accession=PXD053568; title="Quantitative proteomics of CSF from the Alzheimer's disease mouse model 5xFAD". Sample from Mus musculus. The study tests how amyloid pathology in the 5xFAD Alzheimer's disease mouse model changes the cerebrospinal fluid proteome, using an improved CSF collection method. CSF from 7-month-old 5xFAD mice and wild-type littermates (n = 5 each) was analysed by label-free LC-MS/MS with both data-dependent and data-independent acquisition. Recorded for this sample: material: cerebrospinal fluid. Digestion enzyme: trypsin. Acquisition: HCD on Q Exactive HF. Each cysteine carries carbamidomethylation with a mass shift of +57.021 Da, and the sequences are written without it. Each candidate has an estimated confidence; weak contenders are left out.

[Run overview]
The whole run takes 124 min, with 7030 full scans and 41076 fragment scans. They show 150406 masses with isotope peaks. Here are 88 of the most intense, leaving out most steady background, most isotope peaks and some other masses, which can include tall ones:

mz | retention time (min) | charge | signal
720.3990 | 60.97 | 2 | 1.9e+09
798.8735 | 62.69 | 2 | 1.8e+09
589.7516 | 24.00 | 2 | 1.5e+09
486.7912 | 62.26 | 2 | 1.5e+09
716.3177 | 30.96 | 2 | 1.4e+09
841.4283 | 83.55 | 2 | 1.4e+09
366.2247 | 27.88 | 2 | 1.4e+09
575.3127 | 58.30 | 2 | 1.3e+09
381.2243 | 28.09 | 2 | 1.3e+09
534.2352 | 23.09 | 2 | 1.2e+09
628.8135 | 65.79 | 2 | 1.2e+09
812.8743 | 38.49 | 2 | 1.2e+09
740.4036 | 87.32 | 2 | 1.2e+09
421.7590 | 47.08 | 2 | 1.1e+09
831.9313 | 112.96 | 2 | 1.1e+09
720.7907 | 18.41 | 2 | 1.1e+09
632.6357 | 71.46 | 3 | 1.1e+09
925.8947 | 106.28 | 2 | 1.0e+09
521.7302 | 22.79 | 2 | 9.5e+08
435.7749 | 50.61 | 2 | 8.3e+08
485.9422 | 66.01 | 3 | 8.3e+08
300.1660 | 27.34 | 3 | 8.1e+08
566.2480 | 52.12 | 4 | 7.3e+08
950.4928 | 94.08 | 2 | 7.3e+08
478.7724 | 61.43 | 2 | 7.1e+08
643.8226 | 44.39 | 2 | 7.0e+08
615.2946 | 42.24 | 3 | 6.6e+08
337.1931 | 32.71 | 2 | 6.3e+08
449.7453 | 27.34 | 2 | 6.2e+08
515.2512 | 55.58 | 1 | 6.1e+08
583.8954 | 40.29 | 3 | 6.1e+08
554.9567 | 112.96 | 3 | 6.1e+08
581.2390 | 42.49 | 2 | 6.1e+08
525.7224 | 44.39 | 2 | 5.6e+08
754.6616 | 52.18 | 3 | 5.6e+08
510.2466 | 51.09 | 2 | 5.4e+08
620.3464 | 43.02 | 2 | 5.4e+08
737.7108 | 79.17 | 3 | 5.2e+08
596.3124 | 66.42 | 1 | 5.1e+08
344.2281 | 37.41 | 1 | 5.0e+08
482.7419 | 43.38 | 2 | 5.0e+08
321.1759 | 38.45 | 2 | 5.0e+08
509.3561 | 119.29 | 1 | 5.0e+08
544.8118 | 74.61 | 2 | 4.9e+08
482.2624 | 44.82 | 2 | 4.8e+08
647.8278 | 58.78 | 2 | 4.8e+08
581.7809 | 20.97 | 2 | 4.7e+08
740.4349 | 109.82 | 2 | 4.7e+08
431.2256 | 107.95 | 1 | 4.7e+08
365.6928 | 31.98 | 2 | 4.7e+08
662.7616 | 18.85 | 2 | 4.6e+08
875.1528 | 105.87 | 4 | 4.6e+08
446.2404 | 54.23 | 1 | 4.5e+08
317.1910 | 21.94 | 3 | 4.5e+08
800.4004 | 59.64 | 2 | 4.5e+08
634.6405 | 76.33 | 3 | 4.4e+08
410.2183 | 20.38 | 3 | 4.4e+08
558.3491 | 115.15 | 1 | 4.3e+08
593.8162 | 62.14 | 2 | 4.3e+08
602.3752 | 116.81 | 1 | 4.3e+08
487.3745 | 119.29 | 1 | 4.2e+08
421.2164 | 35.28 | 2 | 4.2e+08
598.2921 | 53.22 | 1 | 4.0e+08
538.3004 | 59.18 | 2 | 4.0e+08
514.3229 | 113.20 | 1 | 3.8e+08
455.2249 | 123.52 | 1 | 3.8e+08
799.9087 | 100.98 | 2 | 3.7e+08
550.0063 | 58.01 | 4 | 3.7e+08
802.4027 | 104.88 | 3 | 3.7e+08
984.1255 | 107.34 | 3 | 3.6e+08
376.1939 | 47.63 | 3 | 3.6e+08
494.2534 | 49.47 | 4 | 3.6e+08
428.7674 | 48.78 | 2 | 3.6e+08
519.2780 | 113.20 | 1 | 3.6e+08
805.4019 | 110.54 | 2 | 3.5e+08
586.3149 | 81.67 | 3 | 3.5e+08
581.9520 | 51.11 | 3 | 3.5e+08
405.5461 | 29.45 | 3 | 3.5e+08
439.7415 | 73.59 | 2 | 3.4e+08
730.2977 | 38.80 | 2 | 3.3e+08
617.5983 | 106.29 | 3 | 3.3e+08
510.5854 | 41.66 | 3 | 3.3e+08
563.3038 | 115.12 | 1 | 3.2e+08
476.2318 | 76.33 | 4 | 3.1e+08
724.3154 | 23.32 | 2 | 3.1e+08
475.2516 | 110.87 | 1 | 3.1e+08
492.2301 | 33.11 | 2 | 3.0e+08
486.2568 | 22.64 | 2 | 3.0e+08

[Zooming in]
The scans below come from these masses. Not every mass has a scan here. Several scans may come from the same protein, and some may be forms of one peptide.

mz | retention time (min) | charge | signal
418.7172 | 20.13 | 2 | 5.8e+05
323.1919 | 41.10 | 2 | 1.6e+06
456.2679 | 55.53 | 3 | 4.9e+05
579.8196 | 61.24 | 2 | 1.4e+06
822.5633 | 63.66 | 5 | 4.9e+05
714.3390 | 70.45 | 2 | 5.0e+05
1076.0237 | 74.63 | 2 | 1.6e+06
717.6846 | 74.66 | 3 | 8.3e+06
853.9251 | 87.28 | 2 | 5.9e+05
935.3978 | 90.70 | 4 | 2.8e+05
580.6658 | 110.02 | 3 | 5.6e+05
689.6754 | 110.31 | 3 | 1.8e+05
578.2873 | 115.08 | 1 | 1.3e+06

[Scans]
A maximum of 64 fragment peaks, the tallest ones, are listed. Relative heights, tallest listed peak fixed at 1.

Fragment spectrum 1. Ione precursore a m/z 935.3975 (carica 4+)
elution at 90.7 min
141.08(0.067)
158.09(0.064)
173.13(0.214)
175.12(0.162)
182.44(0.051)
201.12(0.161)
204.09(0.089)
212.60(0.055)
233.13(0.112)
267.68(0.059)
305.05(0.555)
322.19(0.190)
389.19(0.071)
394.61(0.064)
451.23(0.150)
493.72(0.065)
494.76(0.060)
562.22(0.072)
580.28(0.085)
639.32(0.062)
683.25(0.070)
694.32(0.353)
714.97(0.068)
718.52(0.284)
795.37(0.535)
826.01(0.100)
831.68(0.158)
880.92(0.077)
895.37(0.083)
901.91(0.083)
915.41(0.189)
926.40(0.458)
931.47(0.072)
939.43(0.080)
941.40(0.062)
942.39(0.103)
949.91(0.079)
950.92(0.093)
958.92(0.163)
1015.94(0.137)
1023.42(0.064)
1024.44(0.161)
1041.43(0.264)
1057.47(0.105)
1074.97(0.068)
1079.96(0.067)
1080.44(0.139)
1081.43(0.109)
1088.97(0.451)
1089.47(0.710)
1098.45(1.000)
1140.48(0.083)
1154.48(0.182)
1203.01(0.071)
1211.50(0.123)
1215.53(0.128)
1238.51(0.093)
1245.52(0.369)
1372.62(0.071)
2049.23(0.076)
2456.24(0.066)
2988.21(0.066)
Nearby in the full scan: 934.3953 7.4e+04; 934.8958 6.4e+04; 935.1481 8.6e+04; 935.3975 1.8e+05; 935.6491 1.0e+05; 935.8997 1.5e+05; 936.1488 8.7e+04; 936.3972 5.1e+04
Explained peaks: 1098.45 y9 | 1089.47 b19²⁺ isotope | 795.37 y6 | 926.40 y7 | 1088.97 b19²⁺ | 1245.52 y10 | 694.32 y5 | 1041.43 y8 | 322.19 y2 | 915.41 b16²⁺ | 1154.48 b20²⁺ | 958.92 b17²⁺ | 175.12 y1 | 1024.44 b18²⁺ | 831.68 b22³⁺ | 451.23 y3 | 1080.44 y9-H2O | 1015.94 b18-NH3²⁺ | 1211.50 b21²⁺ | 233.13 a2 | 1081.43 y9-NH3 | 1238.51 b22-NH3²⁺ | 580.28 y4 | 939.43 b8 | 949.91 b17-H2O²⁺ | 389.19 b3 | 1079.96 b19-H2O²⁺ | 1023.42 y8-H2O | 158.09 y1-NH3 | 639.32 b5
Best match: M[Oxidation]IQLHNGEYSNGQHGFSMEMNAFGDMTNEEFR as its M+1 isotope
Confidence: 0.98
Also possible: nothing close

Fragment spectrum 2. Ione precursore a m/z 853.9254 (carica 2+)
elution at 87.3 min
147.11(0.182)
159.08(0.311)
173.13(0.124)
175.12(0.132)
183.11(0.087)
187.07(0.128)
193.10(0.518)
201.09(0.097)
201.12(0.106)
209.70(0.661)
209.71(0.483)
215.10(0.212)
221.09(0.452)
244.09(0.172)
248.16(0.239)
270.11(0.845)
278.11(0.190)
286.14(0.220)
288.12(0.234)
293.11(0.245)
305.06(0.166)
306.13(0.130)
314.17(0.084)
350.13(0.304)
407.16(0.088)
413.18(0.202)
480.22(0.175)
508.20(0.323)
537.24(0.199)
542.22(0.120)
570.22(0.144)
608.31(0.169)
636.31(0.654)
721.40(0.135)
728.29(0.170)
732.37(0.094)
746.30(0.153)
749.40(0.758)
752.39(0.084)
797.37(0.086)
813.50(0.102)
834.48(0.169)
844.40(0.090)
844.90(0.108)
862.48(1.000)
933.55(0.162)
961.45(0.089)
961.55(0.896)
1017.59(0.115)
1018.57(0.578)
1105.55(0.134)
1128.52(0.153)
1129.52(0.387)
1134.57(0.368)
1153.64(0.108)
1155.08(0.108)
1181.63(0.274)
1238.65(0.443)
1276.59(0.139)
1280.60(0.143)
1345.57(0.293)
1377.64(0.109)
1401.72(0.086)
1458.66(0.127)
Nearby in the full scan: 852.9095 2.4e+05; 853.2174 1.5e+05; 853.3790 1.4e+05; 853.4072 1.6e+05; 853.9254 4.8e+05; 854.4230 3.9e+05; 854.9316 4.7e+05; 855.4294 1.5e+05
Explained peaks: 862.48 b8 | 961.55 b9 | 749.40 b7 | 636.31 b6 | 1018.57 b10 | 193.10 internal GY-CO | 221.09 internal GY | 1238.65 b12 | 508.20 y5-H2O | 159.08 y2-H2O | 350.13 internal GYE | 1181.63 b11 | 293.11 internal YE | 288.12 y3-H2O | 537.24 b5 | 278.11 internal GYG | 480.22 b4 | 728.29 y7-H2O | 608.31 a6 | 834.48 a8 | 933.55 a9 | 746.30 y7 | 721.40 a7 | 306.13 y3 | 187.07 internal EG | 1153.64 a11 | 732.37 b7-NH3 | 407.16 internal GYEG | 1401.72 b13
Best match: NLDHGVLLVGYGYEGT
Confidence: 0.99
Also possible: nothing close

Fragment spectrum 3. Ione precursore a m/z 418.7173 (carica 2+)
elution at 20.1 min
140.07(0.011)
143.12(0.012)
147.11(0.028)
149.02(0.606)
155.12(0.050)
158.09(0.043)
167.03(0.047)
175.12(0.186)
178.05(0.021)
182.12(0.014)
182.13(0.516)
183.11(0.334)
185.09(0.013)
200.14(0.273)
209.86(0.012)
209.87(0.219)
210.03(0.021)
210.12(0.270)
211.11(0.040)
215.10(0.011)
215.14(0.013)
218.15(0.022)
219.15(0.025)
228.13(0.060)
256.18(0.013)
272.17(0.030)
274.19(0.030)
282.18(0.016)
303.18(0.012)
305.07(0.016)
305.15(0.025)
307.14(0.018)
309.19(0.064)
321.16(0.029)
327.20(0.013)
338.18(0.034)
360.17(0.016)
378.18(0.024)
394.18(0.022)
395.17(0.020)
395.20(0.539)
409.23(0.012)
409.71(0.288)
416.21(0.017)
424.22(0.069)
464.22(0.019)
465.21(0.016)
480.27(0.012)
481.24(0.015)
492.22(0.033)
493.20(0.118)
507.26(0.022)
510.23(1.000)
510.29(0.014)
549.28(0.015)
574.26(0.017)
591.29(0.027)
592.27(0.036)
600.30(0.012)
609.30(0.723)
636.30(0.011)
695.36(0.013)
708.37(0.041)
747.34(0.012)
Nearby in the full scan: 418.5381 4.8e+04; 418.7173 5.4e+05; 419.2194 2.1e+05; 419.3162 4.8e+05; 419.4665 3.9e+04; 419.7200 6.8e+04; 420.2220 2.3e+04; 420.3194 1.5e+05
Explained peaks: 510.23 y4 | 609.30 y5 | 395.20 y3 | 409.71 prec-H2O²⁺ | 200.14 a2 | 210.12 b2-H2O | 175.12 y1 | 493.20 y4-NH3 | 424.22 b4-H2O | 309.19 b3-H2O | 228.13 b2 | 158.09 y1-NH3 | 708.37 y6 | 211.11 b2-NH3 | 592.27 y5-NH3 | 338.18 y2 | 492.22 y4-H2O | 321.16 y2-NH3 | 305.15 y5²⁺ | 378.18 y3-NH3 | 481.24 b5-H2O | 327.20 b3 | 215.10 internal VN[Deamidated]
Best match: QVVN[Deamidated]GYR
Confidence: 0.99
Also possible: nothing close

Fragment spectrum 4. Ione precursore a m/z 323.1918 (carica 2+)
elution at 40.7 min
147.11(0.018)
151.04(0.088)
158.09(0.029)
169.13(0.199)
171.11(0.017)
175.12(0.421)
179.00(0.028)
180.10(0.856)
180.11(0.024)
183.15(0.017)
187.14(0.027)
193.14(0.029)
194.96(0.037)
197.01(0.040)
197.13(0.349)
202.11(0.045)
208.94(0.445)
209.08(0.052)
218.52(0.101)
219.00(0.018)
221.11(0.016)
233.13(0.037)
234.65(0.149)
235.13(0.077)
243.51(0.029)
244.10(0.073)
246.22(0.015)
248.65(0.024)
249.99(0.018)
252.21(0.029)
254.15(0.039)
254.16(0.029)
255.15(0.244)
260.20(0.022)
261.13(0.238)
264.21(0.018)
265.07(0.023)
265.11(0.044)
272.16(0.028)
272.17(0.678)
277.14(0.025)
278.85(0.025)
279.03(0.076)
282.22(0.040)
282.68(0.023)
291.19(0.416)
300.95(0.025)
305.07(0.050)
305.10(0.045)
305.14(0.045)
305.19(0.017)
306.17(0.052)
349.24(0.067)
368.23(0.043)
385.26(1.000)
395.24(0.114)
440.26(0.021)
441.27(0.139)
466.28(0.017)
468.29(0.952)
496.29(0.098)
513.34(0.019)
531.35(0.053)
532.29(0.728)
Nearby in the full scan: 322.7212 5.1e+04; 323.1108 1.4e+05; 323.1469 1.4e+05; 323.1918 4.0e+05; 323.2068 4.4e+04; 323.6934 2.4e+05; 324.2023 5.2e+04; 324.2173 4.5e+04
Explained peaks: -
Best match: unknown

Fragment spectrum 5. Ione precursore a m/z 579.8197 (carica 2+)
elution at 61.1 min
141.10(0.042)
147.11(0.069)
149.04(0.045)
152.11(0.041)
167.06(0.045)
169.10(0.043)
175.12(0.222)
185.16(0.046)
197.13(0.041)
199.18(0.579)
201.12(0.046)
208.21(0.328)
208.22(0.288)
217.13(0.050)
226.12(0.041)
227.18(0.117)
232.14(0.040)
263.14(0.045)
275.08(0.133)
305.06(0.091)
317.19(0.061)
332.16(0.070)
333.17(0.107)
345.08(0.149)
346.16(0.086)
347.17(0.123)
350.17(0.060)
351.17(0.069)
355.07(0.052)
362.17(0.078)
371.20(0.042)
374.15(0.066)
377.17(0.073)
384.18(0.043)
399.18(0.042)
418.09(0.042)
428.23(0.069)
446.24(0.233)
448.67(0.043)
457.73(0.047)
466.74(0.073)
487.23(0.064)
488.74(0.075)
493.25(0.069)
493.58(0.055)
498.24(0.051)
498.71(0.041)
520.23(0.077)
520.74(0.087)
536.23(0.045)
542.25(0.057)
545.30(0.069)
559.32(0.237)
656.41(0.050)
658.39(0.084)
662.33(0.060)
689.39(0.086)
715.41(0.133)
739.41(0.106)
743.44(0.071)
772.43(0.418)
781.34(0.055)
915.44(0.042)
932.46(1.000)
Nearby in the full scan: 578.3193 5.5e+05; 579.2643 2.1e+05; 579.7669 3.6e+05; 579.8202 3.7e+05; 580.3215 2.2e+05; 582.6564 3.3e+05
Explained peaks: 932.46 y9 | 199.18 a2 | 772.43 y8 | 559.32 y5 | 446.24 y4 | 175.12 y1 | 715.41 y7 | 275.08 internal CGG | 347.17 y3 | 227.18 b2 | 658.39 y6 | 466.74 y9²⁺ | 428.23 y4-H2O | 374.15 internal CGGV | 457.73 y9-H2O²⁺ | 915.44 y9-NH3
Best match: LICGGVLVGDR
Confidence: 0.99
Also possible: nothing close

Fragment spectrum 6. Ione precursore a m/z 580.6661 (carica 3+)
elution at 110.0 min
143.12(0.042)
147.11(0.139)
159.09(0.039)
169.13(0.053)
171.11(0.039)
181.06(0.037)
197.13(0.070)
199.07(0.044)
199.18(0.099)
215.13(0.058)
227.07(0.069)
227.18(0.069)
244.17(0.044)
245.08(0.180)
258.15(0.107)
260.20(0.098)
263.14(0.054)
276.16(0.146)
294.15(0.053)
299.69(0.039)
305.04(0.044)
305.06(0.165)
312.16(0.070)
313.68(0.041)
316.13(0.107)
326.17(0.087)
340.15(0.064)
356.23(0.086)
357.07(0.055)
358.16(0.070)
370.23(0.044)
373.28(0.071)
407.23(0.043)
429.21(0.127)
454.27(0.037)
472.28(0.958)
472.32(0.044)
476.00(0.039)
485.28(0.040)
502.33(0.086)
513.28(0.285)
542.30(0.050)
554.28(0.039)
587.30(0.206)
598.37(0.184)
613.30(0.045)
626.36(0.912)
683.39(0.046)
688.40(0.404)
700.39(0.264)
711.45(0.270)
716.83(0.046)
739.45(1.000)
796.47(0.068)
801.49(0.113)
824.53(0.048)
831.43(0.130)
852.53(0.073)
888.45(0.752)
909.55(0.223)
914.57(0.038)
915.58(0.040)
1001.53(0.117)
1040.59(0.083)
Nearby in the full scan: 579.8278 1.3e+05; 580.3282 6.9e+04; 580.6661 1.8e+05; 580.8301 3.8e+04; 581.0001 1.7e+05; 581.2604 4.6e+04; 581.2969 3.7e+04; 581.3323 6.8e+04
Explained peaks: 739.45 b7 | 472.28 y4 | 626.36 b6 | 888.45 y8 | 513.28 b5 | 711.45 a7 | 700.39 y6 | 909.55 b9 | 587.30 y5 | 598.37 a6 | 276.16 y2 | 147.11 y1 | 831.43 y7 | 1001.53 y9 | 258.15 y2-H2O | 199.18 internal IL-CO | 326.17 internal LDP | 1040.59 b10 | 852.53 b8 | 197.13 internal PV | 312.16 internal DPV | 227.18 internal IL | 169.13 internal PV-CO | 824.53 a8 | 683.39 b13²⁺ | 370.23 b7²⁺ | 143.12 internal LG-CO | 313.68 b6²⁺ | 485.28 a5 | 171.11 internal LG | 454.27 y4-H2O
Best match: GRDLAILLGMLDPVEK
Confidence: 0.99
Also possible: nothing close

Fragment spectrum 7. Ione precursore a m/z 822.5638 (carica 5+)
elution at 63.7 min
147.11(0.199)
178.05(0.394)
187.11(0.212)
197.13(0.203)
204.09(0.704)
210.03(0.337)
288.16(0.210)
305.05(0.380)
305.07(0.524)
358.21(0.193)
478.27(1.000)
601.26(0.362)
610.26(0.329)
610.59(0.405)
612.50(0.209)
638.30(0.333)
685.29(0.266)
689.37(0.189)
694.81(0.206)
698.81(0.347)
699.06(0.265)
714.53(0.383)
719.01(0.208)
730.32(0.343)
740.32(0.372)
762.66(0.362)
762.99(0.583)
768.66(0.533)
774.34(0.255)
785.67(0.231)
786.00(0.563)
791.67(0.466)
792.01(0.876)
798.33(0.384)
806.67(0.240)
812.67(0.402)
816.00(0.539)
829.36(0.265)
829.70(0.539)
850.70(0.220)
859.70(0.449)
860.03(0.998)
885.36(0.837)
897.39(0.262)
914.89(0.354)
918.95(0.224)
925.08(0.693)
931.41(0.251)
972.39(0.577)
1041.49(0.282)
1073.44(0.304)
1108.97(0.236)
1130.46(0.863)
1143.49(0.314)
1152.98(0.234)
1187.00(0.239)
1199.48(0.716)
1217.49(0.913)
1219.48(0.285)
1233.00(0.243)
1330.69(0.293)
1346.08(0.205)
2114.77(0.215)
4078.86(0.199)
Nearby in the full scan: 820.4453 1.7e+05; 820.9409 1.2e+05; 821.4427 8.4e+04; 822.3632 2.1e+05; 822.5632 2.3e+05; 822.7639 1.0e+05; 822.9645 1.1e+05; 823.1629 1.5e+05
Explained peaks: -
Best match: unassigned

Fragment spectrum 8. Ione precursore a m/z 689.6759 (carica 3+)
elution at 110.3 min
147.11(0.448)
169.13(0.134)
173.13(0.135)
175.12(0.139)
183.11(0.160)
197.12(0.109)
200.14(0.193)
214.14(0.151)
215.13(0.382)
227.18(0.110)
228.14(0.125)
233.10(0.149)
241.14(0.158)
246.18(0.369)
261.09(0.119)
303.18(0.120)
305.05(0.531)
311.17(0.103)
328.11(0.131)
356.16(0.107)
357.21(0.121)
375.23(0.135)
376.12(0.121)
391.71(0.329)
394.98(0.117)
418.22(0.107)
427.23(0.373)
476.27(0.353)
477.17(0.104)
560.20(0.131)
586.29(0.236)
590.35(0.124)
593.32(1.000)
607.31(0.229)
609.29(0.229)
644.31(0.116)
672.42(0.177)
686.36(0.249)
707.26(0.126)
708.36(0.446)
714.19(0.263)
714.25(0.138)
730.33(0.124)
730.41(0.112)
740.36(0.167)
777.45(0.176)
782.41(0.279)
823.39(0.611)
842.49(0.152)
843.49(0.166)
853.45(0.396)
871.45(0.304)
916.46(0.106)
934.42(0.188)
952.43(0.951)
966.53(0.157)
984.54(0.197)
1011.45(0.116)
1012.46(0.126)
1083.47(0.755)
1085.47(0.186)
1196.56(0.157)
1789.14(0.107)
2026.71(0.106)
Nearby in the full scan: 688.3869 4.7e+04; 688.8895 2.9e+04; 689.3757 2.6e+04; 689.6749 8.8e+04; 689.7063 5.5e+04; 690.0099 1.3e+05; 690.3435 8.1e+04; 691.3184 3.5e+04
Explained peaks: 952.43 y8 | 1083.47 y9 | 823.39 y7 | 147.11 y1 | 708.36 y6 | 853.45 b8-H2O | 246.18 y2 | 476.27 y4 | 871.45 b8 | 782.41 b7-H2O | 586.29 b5 | 607.31 y5 | 984.54 b9 | 200.14 a2 | 934.42 y8-H2O | 1196.56 y10 | 966.53 b9-H2O | 233.10 internal TM | 375.23 y3 | 228.14 b2 | 357.21 y3-H2O | 376.12 internal MED | 261.09 internal ME | 311.17 b3-H2O
Best match: QVTQELTALMEDTMTEVK
Confidence: 0.99
Also possible: nothing close

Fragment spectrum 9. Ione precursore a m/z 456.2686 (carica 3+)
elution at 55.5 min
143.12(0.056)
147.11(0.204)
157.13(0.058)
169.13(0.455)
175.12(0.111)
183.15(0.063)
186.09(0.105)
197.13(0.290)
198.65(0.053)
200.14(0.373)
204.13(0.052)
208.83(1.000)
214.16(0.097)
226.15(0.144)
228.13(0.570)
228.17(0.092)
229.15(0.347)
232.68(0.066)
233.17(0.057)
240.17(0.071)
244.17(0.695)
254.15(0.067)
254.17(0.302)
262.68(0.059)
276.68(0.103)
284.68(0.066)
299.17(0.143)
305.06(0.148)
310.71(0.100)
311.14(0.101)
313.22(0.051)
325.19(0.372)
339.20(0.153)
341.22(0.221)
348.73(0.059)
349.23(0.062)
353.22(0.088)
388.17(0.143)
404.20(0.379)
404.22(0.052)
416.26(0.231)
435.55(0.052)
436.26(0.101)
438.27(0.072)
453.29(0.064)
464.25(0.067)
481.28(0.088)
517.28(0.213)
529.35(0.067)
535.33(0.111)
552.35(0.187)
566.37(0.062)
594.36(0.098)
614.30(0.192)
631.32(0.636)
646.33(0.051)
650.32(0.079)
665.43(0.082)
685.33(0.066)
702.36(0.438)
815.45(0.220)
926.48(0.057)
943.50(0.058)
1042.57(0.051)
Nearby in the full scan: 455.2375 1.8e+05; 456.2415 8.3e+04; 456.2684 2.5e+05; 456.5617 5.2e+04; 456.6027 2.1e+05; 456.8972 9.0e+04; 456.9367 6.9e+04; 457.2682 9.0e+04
Explained peaks: 244.17 y2 | 631.32 y5 | 702.36 y6 | 404.20 y3 | 325.19 internal PVQ | 341.22 internal VQL | 815.45 y7 | 517.28 y4 | 147.11 y1 | 614.30 y5-NH3 | 552.35 b5 | 226.15 y2-H2O | 299.17 internal LAN | 388.17 internal NLC | 535.33 b5-NH3 | 276.68 b5²⁺ | 228.17 b2 | 665.43 b6 | 438.27 internal PVQL | 685.33 y6-NH3 | 453.29 internal KPVQ | 943.50 y8 | 926.48 y8-NH3 | 204.13 b4-NH3²⁺ | 1042.57 y9
Best match: VKPVQLANLCPK
Confidence: 0.99
Also possible: nothing close

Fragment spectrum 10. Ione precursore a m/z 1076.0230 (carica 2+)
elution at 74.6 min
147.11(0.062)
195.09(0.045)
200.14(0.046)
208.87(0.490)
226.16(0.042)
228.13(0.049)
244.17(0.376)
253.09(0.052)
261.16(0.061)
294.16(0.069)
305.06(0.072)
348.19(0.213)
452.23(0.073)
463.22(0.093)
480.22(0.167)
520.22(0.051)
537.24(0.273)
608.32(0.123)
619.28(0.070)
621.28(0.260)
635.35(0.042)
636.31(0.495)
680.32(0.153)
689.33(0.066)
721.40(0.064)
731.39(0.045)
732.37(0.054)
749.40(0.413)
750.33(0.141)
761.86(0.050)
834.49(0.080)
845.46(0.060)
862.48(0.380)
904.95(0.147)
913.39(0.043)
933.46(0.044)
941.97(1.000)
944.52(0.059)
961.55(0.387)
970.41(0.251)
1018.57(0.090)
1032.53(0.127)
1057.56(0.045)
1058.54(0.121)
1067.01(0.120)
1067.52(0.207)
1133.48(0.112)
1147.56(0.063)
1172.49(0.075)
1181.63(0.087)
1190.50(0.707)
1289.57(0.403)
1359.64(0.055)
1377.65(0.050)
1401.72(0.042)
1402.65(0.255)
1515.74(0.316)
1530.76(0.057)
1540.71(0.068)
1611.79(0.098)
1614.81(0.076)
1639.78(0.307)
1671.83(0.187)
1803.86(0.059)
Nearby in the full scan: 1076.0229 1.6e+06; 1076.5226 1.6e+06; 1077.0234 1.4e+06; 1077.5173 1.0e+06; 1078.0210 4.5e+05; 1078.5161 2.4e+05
Against scan 2, the neutral mass is about 444.20 Da heavier. Shared peaks include scan 2's b5, b6, b7, b8, b9, b10, b11 and b13. Moved by the same mass: that scan's y3 to 750.33 (y7 here), y7 to 1190.50 (y11 here).
Explained peaks: 1190.50 y11 | 636.31 b6 | 749.40 b7 | 1289.57 y12 | 961.55 b9 | 862.48 b8 | 1515.74 y14 | 537.24 b5 | 621.28 y6 | 1402.65 y13 | 970.41 y9 | 348.19 y3 | 1067.52 prec-NH3²⁺ | 1671.83 y16 | 480.22 b4 | 904.95 y17²⁺ | 750.33 y7 | 608.32 a6 | 1067.01 prec-H2O²⁺ | 1133.48 y10 | 463.22 y4 | 1018.57 b10 | 1181.63 b11 | 834.49 a8 | 1614.81 y15 | 1172.49 y11-H2O | 452.23 a4 | 619.28 b6-NH3 | 294.16 internal HGV | 721.40 a7 | 147.11 y1 | 261.16 y2 | 845.46 b8-NH3 | 1803.86 b17 | 944.52 b9-NH3 | 1530.76 b14 | 732.37 b7-NH3 | 253.09 internal DH | 520.22 b5-NH3 | 228.13 b2 | 200.14 a2 | 195.09 internal HG | 731.39 b7-H2O | 913.39 y8 | 1401.72 b13
Best match: NLDHGVLLVGYGYEGTDSNK
Confidence: 0.99
Also possible: nothing close

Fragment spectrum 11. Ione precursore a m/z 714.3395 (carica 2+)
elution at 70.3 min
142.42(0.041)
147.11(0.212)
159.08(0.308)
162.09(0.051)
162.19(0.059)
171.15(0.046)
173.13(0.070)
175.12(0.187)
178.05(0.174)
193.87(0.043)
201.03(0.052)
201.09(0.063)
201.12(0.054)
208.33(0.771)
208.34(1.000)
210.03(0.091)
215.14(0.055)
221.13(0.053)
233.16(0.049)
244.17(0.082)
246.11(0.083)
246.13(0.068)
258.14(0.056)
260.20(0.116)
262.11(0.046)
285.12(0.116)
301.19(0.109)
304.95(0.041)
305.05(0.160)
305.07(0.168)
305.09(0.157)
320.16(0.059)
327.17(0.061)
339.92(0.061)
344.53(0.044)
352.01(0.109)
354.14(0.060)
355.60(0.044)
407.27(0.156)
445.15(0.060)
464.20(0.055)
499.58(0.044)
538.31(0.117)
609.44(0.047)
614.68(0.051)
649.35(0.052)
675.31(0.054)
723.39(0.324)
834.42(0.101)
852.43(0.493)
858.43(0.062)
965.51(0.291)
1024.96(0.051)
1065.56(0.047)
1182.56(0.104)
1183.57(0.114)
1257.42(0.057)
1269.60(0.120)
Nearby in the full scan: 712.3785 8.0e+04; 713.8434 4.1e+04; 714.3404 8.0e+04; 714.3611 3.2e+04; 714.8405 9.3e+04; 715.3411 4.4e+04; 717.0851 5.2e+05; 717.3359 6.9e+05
Explained peaks: 852.43 y7 | 723.39 y6 | 159.08 b2 | 965.51 y8 | 147.11 y1 | 305.09 internal SGC | 407.27 y3 | 1269.60 y11 | 538.31 y4 | 285.12 b4-H2O | 260.20 y2 | 1183.57 y10 isotope | 1182.56 y10 | 834.42 y7-H2O | 246.11 b3 | 445.15 b5-H2O | 464.20 internal GQMF
Best match: SASGCLEGQMFLK
Confidence: 0.99
Also possible: nothing close

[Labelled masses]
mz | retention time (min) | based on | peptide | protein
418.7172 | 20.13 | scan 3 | QVVN[Deamidated]GYR | Ctsl
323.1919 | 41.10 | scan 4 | no label | -
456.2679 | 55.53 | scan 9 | VKPVQLANLCPK | Klk8
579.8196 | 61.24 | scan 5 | LICGGVLVGDR | Klk8
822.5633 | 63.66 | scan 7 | no label | -
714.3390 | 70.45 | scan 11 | SASGCLEGQMFLK | Ctsl
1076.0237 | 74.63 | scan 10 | NLDHGVLLVGYGYEGTDSNK | Ctsl
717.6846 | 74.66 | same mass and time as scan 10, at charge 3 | NLDHGVLLVGYGYEGTDSNK | Ctsl
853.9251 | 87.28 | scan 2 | NLDHGVLLVGYGYEGT | Ctsl
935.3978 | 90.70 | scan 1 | M[Oxidation]IQLHNGEYSNGQHGFSMEMNAFGDMTNEEFR as its M+1 isotope | Ctsl
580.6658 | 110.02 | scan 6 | GRDLAILLGMLDPVEK | Prdx6
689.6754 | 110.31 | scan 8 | QVTQELTALMEDTMTEVK | Apoe
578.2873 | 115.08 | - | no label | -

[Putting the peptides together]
- Scans 1, 2, 3, 10 and 11: 5 peptides of Procathepsin L (Ctsl, P06797). These scans cover residues 58-96, 142-154 and 273-292 of its 334 residues.
- Scans 5 and 9: 2 peptides of Kallikrein-8 (Klk8, Q61955). These scans cover residues 56-66 and 136-147 of its 260 residues.